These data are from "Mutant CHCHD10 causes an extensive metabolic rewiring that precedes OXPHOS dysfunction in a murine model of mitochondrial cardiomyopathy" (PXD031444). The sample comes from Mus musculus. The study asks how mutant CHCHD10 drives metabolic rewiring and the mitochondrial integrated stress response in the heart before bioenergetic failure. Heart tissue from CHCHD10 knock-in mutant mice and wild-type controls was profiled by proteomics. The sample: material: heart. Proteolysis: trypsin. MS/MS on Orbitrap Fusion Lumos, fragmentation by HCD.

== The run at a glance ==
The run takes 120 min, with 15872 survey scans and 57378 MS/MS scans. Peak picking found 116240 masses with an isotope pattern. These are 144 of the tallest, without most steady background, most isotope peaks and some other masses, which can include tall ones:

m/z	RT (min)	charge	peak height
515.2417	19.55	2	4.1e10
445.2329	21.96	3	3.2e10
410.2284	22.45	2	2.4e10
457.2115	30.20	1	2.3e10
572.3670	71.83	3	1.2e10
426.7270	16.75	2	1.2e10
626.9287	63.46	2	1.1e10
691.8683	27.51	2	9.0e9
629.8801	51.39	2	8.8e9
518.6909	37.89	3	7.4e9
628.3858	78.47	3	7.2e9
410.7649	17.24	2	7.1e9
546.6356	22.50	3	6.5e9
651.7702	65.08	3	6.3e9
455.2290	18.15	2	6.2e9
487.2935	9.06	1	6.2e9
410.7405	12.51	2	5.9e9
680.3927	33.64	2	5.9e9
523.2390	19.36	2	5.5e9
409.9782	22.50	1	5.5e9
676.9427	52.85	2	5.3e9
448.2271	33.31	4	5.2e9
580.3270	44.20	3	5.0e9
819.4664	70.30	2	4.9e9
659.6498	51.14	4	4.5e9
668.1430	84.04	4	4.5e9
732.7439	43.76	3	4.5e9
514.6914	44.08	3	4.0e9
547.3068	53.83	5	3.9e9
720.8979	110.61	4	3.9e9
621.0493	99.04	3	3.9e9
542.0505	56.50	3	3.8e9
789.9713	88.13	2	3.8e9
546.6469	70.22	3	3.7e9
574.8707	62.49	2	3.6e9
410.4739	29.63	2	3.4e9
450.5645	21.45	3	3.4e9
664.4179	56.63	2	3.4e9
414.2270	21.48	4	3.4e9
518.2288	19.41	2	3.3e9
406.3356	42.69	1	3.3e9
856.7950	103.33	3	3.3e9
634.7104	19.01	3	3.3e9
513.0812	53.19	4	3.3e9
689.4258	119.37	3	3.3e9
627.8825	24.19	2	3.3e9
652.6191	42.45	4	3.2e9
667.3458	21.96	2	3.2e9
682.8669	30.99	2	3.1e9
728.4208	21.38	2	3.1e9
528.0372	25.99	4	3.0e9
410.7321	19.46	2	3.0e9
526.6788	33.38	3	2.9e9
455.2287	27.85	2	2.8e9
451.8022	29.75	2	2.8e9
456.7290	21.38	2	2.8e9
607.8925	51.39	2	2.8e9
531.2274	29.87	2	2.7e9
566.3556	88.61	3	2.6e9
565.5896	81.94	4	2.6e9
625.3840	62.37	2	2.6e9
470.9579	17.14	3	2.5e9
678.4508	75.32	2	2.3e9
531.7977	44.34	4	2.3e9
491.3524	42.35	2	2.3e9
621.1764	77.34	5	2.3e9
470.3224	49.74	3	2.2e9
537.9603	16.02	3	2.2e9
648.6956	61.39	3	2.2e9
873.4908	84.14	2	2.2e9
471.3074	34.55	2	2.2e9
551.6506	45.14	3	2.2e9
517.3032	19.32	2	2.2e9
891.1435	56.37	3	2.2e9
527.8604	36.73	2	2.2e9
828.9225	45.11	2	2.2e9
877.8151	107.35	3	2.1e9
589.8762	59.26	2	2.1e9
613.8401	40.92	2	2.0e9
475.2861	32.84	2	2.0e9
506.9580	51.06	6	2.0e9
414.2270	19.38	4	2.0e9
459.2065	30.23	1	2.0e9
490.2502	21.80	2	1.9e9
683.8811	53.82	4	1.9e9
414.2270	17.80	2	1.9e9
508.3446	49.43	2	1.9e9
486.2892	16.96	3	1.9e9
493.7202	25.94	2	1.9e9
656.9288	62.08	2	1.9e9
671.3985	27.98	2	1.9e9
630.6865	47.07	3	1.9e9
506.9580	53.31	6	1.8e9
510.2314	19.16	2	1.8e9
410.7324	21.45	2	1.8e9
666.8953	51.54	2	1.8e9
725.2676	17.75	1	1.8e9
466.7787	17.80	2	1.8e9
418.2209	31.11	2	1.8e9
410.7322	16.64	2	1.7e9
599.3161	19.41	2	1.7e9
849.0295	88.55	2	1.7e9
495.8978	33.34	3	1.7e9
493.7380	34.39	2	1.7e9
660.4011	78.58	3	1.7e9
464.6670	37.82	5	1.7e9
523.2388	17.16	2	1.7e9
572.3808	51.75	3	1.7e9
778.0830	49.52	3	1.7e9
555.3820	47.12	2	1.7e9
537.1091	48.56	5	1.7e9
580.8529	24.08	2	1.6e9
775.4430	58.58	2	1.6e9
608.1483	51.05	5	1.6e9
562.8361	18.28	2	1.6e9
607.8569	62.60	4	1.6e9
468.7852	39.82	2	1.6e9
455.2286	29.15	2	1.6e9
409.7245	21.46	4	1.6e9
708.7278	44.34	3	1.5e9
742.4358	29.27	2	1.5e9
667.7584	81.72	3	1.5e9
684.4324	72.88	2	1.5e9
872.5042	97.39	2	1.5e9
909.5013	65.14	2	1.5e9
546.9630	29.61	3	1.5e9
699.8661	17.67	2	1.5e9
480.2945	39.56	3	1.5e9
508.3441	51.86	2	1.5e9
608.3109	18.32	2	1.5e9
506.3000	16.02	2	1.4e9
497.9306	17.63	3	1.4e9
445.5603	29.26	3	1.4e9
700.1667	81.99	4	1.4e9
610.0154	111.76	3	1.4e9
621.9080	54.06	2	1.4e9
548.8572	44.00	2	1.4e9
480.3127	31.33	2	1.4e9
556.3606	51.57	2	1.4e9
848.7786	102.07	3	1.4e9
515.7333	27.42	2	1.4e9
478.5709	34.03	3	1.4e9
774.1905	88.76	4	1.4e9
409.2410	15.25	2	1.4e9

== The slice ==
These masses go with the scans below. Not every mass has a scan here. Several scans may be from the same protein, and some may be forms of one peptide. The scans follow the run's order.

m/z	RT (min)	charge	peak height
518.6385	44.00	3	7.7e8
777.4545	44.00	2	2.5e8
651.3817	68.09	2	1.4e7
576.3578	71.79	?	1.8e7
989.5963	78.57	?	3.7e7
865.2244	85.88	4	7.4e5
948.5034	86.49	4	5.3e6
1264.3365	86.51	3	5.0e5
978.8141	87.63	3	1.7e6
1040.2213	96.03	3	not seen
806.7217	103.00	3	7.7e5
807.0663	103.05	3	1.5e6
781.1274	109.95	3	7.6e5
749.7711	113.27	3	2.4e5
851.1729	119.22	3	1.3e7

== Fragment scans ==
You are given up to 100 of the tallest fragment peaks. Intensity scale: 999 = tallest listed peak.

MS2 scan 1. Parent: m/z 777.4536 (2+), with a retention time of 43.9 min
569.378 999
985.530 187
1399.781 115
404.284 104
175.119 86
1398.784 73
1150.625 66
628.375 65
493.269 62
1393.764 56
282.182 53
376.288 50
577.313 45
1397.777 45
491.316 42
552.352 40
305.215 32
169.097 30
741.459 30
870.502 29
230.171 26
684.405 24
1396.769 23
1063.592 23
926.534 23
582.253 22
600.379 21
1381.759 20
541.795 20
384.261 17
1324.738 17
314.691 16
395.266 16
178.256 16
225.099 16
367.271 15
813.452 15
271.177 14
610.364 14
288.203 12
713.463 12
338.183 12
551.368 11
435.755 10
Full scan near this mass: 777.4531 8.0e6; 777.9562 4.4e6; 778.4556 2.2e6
Peak assignments:
175.119 → y1
288.203 → y2
569.378 → y5
684.405 → y6
813.452 → y7
926.534 → y8
1063.592 → y9
1150.625 → y10
404.284 → b1
491.316 → b2
628.375 → b3
741.459 → b4
870.502 → b5
435.755 → b5^2+
985.530 → b6
493.269 → b6^2+
541.795 → b7^2+
577.313 → b8^2+
271.177 → y2-NH3
384.261 → y3-NH3
552.352 → y5-NH3
610.364 → b3-H2O
376.288 → a1
600.379 → a3
713.463 → a4
169.097 → int(PA)
225.099 → int(SH)
282.182 → int(PAL)
338.183 → int(SHI)
395.266 → int(PALI)
305.215 → whole tag
Proposed peptides:
* [+304.2071]-VSHIEDPALIR 99%
From: NADH dehydrogenase [ubiquinone] 1 beta subcomplex subunit 4 (Ndufb4, Q9CQC7)

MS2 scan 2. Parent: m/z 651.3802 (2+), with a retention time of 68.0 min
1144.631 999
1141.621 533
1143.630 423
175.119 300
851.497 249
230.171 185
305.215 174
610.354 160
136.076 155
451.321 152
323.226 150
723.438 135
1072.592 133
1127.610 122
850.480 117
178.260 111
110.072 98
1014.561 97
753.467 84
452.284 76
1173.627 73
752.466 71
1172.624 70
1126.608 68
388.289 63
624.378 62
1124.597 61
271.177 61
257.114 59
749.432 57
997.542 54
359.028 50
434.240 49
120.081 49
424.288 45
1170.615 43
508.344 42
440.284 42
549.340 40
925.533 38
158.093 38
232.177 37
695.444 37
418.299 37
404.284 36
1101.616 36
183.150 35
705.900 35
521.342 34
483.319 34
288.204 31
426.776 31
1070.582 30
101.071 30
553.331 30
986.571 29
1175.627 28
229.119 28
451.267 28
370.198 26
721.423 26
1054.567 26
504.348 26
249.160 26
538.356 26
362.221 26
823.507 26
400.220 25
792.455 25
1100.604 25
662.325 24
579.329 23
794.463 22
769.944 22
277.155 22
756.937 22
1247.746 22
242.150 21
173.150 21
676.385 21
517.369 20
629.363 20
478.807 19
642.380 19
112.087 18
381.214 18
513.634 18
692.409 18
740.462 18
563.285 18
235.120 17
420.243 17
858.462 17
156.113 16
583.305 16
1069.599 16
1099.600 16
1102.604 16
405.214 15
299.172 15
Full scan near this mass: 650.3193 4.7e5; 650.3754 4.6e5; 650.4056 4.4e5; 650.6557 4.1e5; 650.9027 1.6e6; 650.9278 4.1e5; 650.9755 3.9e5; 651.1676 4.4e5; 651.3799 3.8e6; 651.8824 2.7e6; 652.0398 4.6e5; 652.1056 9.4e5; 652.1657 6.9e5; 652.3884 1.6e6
Peak assignments:
175.119 → y1
288.204 → y2
451.267 → y3
579.329 → y4
692.409 → y5
749.432 → y6
850.480 → y7
452.284 → b1
553.331 → b2
610.354 → b3
723.438 → b4
851.497 → b5
1014.561 → b6
158.093 → y1-NH3
271.177 → y2-NH3
434.240 → y3-NH3
997.542 → b6-NH3
424.288 → a1
695.444 → a4
823.507 → a5
986.571 → a6
642.380 → p-H2O^2+
299.172 → int(GLQ)
400.220 → int(TGLQ)
405.214 → int(LQY)
101.071 → imm Q
112.087 → imm R-NH3
120.081 → imm F
136.076 → imm Y
305.215 → whole tag
Proposed peptides:
* [+304.2071]-FTGLQYLR 99%
From: Lumican (Lum, P51885)

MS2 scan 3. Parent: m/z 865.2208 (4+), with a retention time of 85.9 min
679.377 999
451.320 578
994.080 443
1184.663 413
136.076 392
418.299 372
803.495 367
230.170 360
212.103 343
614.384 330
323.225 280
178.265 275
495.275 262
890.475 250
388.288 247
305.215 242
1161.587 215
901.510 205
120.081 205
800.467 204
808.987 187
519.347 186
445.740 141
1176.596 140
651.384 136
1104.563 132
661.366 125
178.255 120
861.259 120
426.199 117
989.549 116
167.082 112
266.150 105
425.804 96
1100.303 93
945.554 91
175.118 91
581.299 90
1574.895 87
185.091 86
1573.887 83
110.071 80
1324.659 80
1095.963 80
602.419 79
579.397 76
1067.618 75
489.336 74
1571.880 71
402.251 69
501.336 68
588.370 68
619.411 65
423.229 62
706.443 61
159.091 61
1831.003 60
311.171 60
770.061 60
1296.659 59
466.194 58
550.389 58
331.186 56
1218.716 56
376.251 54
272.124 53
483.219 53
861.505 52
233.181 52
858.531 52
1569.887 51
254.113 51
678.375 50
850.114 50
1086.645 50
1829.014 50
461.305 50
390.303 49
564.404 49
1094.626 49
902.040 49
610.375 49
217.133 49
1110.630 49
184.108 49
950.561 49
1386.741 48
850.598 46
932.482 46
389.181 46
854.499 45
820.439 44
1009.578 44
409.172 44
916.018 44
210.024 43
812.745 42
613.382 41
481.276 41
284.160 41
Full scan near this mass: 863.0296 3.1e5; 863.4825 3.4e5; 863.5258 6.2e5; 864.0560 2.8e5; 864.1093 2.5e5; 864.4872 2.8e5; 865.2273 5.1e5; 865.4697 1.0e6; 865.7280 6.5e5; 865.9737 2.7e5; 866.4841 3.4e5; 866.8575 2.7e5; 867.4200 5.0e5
Peak assignments:
451.320 → y1
614.384 → y2
800.467 → y3
901.510 → y4
1184.663 → y7
808.987 → y8^2+
902.040 → y10^2+
945.554 → y11^2+
994.080 → y12^2+
1067.618 → y13^2+
418.299 → b1
519.347 → b2
679.377 → b3
890.475 → b5
989.549 → b6
1104.563 → b7
1161.587 → b8
1324.659 → b9
501.336 → b2-H2O
661.366 → b3-H2O
390.303 → a1
651.384 → a3
1296.659 → a9
167.082 → int(PS-H2O)
184.108 → int(PN-CO)
185.091 → int(PS)
212.103 → int(PN)
266.150 → int(PSV-H2O)
272.124 → int(VDG)
284.160 → int(PSV)
311.171 → int(PNV)
426.199 → int(PNVD)
483.219 → int(PNVDG)
619.411 → int(SVK[+304.2071])
706.443 → int(SSVK[+304.2071])
803.495 → int(PSSVK[+304.2071])
120.081 → imm F
136.076 → imm Y
159.091 → imm W
305.215 → whole tag
Proposed peptides:
* [+304.2071]-ITC[+57.0215]PNVDGYFPSSVK[+304.2071]PSVTWYK[+304.2071] 99%
From: Interleukin-1 receptor accessory protein (Il1rap, Q61730)

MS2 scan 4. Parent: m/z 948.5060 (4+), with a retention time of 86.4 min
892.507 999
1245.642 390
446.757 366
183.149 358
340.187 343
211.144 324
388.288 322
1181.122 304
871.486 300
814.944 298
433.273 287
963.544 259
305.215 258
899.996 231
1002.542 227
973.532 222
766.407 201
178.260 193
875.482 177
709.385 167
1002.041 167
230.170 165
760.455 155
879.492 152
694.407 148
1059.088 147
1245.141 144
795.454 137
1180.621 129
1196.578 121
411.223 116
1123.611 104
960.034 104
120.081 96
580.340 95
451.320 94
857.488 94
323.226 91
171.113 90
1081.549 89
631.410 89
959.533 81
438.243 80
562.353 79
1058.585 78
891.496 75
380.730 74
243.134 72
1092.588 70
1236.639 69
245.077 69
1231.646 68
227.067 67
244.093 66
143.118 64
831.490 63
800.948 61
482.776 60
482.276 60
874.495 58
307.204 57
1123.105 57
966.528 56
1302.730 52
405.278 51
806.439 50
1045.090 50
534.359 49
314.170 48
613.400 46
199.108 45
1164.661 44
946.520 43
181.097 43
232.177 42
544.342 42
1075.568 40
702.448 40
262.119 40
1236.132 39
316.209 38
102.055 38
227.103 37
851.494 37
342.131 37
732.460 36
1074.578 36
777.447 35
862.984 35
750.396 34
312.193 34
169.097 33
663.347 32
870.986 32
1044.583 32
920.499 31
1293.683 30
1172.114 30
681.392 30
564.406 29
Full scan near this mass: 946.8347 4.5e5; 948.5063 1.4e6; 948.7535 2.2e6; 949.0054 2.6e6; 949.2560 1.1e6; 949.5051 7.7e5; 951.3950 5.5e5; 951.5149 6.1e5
Peak assignments:
694.407 → y3
795.454 → y4
892.507 → y5
446.757 → y5^2+
963.544 → y6
482.276 → y6^2+
1092.588 → y7
1302.730 → y9
433.273 → b1
580.340 → b2
709.385 → b3
766.407 → b4
879.492 → b5
966.528 → b6
1081.549 → b7
1196.578 → b8
814.944 → b9^2+
871.486 → b10^2+
899.996 → b11^2+
973.532 → b12^2+
1002.041 → b13^2+
1058.585 → b14^2+
1123.105 → b15^2+
1180.621 → b16^2+
1245.141 → b17^2+
244.093 → y2-H2O
245.077 → y2-NH3
777.447 → y4-H2O
874.495 → y5-H2O
875.482 → y5-NH3
438.243 → y5-NH3^2+
946.520 → y6-NH3
1074.578 → y7-H2O
1075.568 → y7-NH3
1172.114 → b16-NH3^2+
1236.132 → b17-H2O^2+
405.278 → a1
681.392 → a3
851.494 → a5
143.118 → int(GL-CO)
169.097 → int(AP)
171.113 → int(GL)
181.097 → int(PT-H2O)
183.149 → int(PL-CO)
199.108 → int(PT)
211.144 → int(PL)
227.103 → int(EP)
243.134 → int(LE)
262.119 → int(GFG)
314.170 → int(LEA)
340.187 → int(EPL)
342.131 → int(DEP)
411.223 → int(PLEA)
534.359 → int(TK[+304.2071])
544.342 → int(K[+304.2071]E-H2O)
562.353 → int(K[+304.2071]E)
613.400 → int(PTK[+304.2071]-H2O)
631.410 → int(PTK[+304.2071])
702.448 → int(APTK[+304.2071])
750.396 → int(SDDK[+304.2071])
760.455 → int(PTK[+304.2071]E)
102.055 → imm E
120.081 → imm F
305.215 → whole tag
482.776 → y6^2+ isotope
1002.542 → b13^2+ isotope
1059.088 → b14^2+ isotope
1123.611 → b15^2+ isotope
1181.122 → b16^2+ isotope
1236.639 → b17-H2O^2+ isotope
1245.642 → b17^2+ isotope
Proposed peptides:
* [+304.2071]-QFEGLSDDK[+304.2071]LGFGLEDEPLEAPTK[+304.2071]EN 99%
From: Erlin-2 (Erlin2, Q8BFZ9)

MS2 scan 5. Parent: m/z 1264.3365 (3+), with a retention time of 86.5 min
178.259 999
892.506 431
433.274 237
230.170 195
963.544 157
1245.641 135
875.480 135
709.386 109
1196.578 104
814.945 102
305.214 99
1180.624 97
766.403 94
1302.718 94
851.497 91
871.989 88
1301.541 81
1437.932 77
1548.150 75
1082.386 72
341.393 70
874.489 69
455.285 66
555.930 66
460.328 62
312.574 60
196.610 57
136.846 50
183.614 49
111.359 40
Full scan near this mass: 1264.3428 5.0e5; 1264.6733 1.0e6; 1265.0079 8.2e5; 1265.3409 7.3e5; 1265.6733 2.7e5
The same neutral mass as scan 4, in a different charge state and at about the same time. The peaks in common include scan 4's b3, b4, b8, b9^2+, b16^2+, y5, y6 and y9.
Peak assignments:
892.506 → y5
963.544 → y6
1302.718 → y9
433.274 → b1
709.386 → b3
766.403 → b4
1196.578 → b8
814.945 → b9^2+
1180.624 → b16^2+
874.489 → y5-H2O
875.480 → y5-NH3
305.214 → whole tag
Proposed peptides:
* [+304.2071]-QFEGLSDDK[+304.2071]LGFGLEDEPLEAPTK[+304.2071]EN 90%
From: Erlin-2 (Erlin2, Q8BFZ9)

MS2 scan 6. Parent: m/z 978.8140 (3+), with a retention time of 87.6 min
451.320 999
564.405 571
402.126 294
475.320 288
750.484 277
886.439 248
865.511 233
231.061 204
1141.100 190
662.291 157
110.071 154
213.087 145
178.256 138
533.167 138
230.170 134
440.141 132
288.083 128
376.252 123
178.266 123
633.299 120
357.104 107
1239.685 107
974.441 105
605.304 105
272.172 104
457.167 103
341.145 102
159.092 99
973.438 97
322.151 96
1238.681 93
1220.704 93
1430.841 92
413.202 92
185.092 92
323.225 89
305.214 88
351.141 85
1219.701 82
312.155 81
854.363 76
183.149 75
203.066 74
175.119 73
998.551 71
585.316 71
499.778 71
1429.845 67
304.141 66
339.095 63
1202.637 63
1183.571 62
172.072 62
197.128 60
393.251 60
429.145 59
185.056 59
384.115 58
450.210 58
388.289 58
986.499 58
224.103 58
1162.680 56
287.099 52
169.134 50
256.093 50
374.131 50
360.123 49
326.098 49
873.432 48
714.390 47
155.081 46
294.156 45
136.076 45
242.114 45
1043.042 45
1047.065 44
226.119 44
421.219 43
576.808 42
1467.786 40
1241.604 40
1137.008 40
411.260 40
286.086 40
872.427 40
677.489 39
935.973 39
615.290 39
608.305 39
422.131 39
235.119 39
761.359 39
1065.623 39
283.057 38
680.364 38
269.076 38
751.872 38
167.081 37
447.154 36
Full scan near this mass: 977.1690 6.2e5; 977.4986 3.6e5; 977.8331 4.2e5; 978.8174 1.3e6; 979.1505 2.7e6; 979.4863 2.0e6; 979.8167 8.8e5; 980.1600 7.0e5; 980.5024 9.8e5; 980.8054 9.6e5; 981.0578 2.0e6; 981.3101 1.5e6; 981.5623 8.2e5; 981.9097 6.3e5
Peak assignments:
451.320 → y1
564.405 → y2
750.484 → y3
865.511 → y4
1065.623 → y6
1162.680 → y7
1219.701 → y8
1429.845 → y10
231.061 → b2
288.083 → b3
402.126 → b4
533.167 → b5
384.115 → b4-H2O
203.066 → a2
374.131 → a4
224.103 → int(GPS-H2O)
242.114 → int(GPS)
287.099 → int(DGN)
304.141 → int(PSH-H2O)
312.155 → int(PDV)
322.151 → int(PSH)
341.145 → int(PQD)
413.202 → int(PSLD)
421.219 → int(VPSH)
450.210 → int(SHPQ)
608.305 → int(PQDPLG)
633.299 → int(PDVPSH)
662.291 → int(PSHPQD)
110.071 → imm H
159.092 → imm W
305.214 → whole tag
1220.704 → y8 isotope
1430.841 → y10 isotope
Proposed peptides:
* DDGNMPDVPSHPQDPLGPSLDWLK[+304.2071] 99%
From: NADH dehydrogenase [ubiquinone] 1 alpha subcomplex subunit 3 (Ndufa3, Q9CQ91)

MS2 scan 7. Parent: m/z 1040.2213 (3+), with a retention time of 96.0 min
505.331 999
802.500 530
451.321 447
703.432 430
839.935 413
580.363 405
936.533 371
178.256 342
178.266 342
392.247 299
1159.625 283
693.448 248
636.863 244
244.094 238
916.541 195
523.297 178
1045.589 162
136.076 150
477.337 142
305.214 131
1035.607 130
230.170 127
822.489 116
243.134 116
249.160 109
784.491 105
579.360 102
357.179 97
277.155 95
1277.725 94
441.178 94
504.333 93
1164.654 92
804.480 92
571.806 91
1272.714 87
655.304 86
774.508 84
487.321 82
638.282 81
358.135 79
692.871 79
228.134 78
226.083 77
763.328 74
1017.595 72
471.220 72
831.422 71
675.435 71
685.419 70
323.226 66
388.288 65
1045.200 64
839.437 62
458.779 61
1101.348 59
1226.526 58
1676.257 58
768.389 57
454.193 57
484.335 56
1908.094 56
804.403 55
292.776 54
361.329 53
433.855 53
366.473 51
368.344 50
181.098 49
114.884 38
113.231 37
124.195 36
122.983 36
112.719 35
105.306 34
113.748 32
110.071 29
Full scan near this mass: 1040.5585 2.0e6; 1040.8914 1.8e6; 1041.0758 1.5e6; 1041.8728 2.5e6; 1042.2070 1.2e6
Peak assignments:
451.321 → y1
580.363 → y2
693.448 → y3
822.489 → y4
936.533 → y5
1035.607 → y6
1164.654 → y7
1277.725 → y8
392.247 → b1
505.331 → b2
703.432 → b4
802.500 → b5
916.541 → b6
1045.589 → b7
1159.625 → b8
1272.714 → b9
675.435 → y3-H2O
804.480 → y4-H2O
1017.595 → y6-H2O
487.321 → b2-H2O
685.419 → b4-H2O
784.491 → b5-H2O
477.337 → a2
774.508 → a5
226.083 → int(NE-H2O)
228.134 → int(NL)
243.134 → int(LE)
244.094 → int(NE)
249.160 → int(YL-CO)
277.155 → int(YL)
357.179 → int(ENL)
358.135 → int(NEN)
441.178 → int(NYY)
471.220 → int(NENL)
655.304 → int(PTVNEN)
136.076 → imm Y
305.214 → whole tag
Proposed peptides:
* [+304.2071]-SIPTVNENLENYYLEVNELEK[+304.2071] 99%
From: Lumican (Lum, P51885)

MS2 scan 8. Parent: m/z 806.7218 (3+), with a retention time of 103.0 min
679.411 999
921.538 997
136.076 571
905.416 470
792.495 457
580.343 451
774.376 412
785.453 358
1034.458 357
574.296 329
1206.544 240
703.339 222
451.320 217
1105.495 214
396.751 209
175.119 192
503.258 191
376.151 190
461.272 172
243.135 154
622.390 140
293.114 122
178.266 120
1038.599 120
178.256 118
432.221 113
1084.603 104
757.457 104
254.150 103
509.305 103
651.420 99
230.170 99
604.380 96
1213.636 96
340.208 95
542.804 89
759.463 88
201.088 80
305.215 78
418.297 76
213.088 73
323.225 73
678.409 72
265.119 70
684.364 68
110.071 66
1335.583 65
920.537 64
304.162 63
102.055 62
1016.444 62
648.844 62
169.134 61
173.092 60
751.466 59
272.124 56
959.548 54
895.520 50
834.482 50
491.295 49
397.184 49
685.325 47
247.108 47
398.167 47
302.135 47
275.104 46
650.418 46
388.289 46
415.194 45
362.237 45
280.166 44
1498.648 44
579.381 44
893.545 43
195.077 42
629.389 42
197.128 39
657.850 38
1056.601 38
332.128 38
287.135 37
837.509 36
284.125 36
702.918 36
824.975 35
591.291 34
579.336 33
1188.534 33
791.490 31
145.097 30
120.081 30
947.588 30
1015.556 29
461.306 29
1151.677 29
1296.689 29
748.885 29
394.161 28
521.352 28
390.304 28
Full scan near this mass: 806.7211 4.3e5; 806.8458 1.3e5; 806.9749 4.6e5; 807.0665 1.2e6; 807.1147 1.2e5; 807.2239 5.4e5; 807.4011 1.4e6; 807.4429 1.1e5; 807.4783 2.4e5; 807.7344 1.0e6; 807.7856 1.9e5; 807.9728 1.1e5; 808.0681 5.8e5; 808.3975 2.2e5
Peak assignments: no ion series assigned
Proposed peptides: none found

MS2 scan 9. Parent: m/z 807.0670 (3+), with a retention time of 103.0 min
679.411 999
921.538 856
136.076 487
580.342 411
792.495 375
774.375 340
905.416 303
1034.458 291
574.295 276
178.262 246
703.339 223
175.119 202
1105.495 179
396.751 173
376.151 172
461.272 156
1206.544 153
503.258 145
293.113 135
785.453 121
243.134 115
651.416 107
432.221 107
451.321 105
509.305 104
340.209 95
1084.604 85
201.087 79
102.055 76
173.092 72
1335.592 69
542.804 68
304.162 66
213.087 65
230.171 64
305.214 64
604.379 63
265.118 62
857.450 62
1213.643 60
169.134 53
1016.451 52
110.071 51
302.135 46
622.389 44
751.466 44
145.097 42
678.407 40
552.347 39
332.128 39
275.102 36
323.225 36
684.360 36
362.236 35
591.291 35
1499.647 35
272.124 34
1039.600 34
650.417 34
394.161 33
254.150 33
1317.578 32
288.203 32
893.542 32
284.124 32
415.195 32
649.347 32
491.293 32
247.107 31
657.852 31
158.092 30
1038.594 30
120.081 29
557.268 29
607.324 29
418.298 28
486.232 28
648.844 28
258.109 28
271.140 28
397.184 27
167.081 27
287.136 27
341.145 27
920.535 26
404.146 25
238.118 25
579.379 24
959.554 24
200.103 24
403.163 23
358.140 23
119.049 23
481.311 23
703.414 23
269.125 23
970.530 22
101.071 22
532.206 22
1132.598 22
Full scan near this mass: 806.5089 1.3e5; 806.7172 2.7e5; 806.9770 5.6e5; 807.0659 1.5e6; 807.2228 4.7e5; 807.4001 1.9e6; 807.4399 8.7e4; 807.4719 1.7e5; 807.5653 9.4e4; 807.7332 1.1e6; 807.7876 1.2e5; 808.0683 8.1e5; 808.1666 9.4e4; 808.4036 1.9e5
Peak assignments:
175.119 → y1
304.162 → y2
432.221 → y3
503.258 → y4
574.295 → y5
703.339 → y6
774.375 → y7
905.416 → y8
1034.458 → y9
1105.495 → y10
1206.544 → y11
1335.592 → y12
362.236 → b1
509.305 → b2
580.342 → b3
679.411 → b4
792.495 → b5
921.538 → b6
1084.604 → b7
1213.643 → b8
158.092 → y1-NH3
287.136 → y2-NH3
415.195 → y3-NH3
486.232 → y4-NH3
557.268 → y5-NH3
1016.451 → y9-H2O
1317.578 → y12-H2O
491.293 → b2-H2O
481.311 → a2
552.347 → a3
651.416 → a4
893.542 → a6
145.097 → int(TA-CO)
173.092 → int(TA)
200.103 → int(AQ)
201.087 → int(AE)
243.134 → int(LE)
258.109 → int(QE)
265.118 → int(EY-CO)
271.140 → int(AAQ)
272.124 → int(AEA)
275.102 → int(EY-H2O)
284.124 → int(ETA-H2O)
293.113 → int(EY)
302.135 → int(ETA)
332.128 → int(AEM)
376.151 → int(YET-H2O)
394.161 → int(YET)
403.163 → int(AEMA)
101.071 → imm Q
102.055 → imm E
120.081 → imm F
136.076 → imm Y
305.214 → whole tag
Proposed peptides:
* [+304.2071]-GFAVLEYETAEMAEAAQER 99%
From: Ribonucleoprotein PTB-binding 1 (Raver1, Q9CW46)

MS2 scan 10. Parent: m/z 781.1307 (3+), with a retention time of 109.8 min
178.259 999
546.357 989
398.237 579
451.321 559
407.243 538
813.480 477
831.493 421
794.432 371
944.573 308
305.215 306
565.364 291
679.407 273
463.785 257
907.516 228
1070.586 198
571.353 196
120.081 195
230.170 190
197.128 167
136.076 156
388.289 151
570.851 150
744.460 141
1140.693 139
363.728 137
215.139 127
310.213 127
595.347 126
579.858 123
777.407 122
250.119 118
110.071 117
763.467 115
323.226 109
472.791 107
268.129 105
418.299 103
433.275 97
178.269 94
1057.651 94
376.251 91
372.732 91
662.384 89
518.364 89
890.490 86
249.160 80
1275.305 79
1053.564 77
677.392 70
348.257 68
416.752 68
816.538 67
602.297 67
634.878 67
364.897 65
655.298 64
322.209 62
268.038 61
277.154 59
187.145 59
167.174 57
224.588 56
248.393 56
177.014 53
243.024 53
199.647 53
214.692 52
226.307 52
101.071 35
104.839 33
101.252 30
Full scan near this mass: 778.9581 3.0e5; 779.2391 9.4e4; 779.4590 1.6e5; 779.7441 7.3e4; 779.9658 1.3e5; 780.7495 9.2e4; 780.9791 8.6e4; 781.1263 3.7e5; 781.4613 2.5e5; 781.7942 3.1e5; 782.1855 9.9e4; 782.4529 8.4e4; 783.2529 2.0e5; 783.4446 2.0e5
Peak assignments:
451.321 → y1
565.364 → y2
679.407 → y3
794.432 → y4
907.516 → y5
1070.586 → y6
376.251 → b1
433.275 → b2
546.357 → b3
744.460 → b5
831.493 → b6
944.573 → b7
1057.651 → b8
662.384 → y3-NH3
777.407 → y4-NH3
890.490 → y5-NH3
1053.564 → y6-NH3
813.480 → b6-H2O
1140.693 → b9-H2O
348.257 → a1
518.364 → a3
187.145 → int(LT-CO)
197.128 → int(LT-H2O)
215.139 → int(LT)
249.160 → int(LY-CO)
277.154 → int(LY)
136.076 → imm Y
305.215 → whole tag
Proposed peptides:
* [+304.2071]-AGLPTSLLTLYLDNNK[+304.2071] 99%
From: Lumican (Lum, P51885)

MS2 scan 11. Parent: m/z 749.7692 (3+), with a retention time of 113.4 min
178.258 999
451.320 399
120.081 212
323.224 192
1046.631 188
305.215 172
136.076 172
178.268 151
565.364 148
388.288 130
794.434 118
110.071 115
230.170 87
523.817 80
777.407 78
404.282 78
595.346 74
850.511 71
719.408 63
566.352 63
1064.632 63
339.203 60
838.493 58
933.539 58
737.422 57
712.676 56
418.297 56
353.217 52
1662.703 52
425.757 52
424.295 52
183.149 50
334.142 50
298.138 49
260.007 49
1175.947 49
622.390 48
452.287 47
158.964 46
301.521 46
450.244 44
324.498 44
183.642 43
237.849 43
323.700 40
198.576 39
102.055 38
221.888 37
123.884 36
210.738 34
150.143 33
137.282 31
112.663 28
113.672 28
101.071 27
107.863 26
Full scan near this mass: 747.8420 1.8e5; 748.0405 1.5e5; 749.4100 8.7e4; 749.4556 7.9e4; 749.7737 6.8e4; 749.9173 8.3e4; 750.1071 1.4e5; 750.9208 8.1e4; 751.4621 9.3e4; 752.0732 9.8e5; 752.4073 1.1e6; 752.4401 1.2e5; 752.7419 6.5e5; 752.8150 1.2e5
Compared with scan 10, the neutral mass is about 94.08 Da lighter. The peaks in common include that scan's y1, y2 and y4. Moved by the same mass: scan 10's b6 to 737.422 (b8 here).
Peak assignments:
451.320 → y1
565.364 → y2
794.434 → y4
339.203 → b4
452.287 → b5
737.422 → b8
850.511 → b9
1064.632 → b11
777.407 → y4-NH3
719.408 → b8-H2O
1046.631 → b11-H2O
183.149 → a2
424.295 → a5
136.076 → imm Y
305.215 → whole tag
Proposed peptides:
* LPAGLPTSLLTLYLDNNK[+304.2071] 90%
From: Lumican (Lum, P51885)

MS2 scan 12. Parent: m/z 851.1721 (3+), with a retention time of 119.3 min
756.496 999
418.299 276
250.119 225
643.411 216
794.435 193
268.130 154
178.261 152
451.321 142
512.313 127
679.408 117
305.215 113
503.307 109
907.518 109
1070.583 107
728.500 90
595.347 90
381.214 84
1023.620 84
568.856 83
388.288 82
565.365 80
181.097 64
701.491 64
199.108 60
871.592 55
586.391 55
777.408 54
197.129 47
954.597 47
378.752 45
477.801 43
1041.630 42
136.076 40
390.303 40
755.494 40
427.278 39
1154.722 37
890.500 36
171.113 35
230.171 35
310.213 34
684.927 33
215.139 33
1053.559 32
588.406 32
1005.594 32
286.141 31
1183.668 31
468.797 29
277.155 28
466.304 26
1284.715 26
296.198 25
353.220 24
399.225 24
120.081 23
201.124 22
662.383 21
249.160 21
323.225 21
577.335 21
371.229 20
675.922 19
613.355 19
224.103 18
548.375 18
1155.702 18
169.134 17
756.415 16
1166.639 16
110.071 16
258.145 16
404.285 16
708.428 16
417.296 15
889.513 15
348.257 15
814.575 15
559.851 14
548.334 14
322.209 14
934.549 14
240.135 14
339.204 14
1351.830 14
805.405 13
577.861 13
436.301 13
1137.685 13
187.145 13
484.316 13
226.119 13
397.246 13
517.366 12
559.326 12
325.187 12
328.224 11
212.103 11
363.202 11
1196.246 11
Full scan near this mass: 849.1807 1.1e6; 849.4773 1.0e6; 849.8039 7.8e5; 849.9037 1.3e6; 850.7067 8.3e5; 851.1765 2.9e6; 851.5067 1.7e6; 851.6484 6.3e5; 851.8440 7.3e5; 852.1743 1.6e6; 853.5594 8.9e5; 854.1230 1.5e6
Compared with scan 11, the neutral mass is about 304.21 Da heavier. Recurring here: that scan's y1, y2 and y4. Shifted by that mass: scan 11's b4 to 643.411, b5 to 756.496, b8 to 1041.630, b9 to 1154.722.
Peak assignments:
451.321 → y1
565.365 → y2
679.408 → y3
794.435 → y4
907.518 → y5
1070.583 → y6
1183.668 → y7
1284.715 → y8
418.299 → b1
586.391 → b3
643.411 → b4
756.496 → b5
954.597 → b7
1041.630 → b8
1154.722 → b9
548.334 → y2-NH3
662.383 → y3-NH3
777.408 → y4-NH3
889.513 → y5-H2O
890.500 → y5-NH3
1053.559 → y6-NH3
1166.639 → y7-NH3
1023.620 → b8-H2O
390.303 → a1
728.500 → a5
171.113 → int(GL)
181.097 → int(PT-H2O)
187.145 → int(LT-CO)
197.129 → int(LT-H2O)
199.108 → int(PT)
201.124 → int(SL)
215.139 → int(LT)
226.119 → int(PAG)
249.160 → int(LY-CO)
268.130 → int(PTS-H2O)
277.155 → int(LY)
286.141 → int(PTS)
310.213 → int(LLT-H2O)
328.224 → int(LLT)
339.204 → int(PAGL)
399.225 → int(LPTS)
512.313 → int(PTSLL)
613.355 → int(PTSLLT)
136.076 → imm Y
305.215 → whole tag
Proposed peptides:
* [+304.2071]-LPAGLPTSLLTLYLDNNK[+304.2071] 99%
From: Lumican (Lum, P51885)

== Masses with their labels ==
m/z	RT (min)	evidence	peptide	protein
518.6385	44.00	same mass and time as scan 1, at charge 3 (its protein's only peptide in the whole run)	[+304.2071]-VSHIEDPALIR	Ndufb4 (rests on one peptide)
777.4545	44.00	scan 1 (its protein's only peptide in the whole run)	[+304.2071]-VSHIEDPALIR	Ndufb4 (rests on one peptide)
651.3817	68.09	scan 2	[+304.2071]-FTGLQYLR	Lum
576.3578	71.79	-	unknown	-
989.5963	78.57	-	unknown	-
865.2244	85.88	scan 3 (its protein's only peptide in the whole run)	[+304.2071]-ITC[+57.0215]PNVDGYFPSSVK[+304.2071]PSVTWYK[+304.2071]	Il1rap (rests on one peptide)
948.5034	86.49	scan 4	[+304.2071]-QFEGLSDDK[+304.2071]LGFGLEDEPLEAPTK[+304.2071]EN	Erlin2
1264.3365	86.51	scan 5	[+304.2071]-QFEGLSDDK[+304.2071]LGFGLEDEPLEAPTK[+304.2071]EN	Erlin2
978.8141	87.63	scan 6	DDGNMPDVPSHPQDPLGPSLDWLK[+304.2071]	Ndufa3
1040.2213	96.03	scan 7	[+304.2071]-SIPTVNENLENYYLEVNELEK[+304.2071]	Lum
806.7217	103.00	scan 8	unknown	-
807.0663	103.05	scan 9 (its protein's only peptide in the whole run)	[+304.2071]-GFAVLEYETAEMAEAAQER	Raver1 (rests on one peptide)
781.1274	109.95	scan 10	[+304.2071]-AGLPTSLLTLYLDNNK[+304.2071]	Lum
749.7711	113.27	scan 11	LPAGLPTSLLTLYLDNNK[+304.2071]	Lum
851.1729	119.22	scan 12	[+304.2071]-LPAGLPTSLLTLYLDNNK[+304.2071]	Lum

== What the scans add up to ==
- Scans 2, 7, 10, 11 and 12: 4 peptides of Lumican (Lum, P51885). These scans cover residues 199-216, 228-235 and 268-288 of its 338 residues.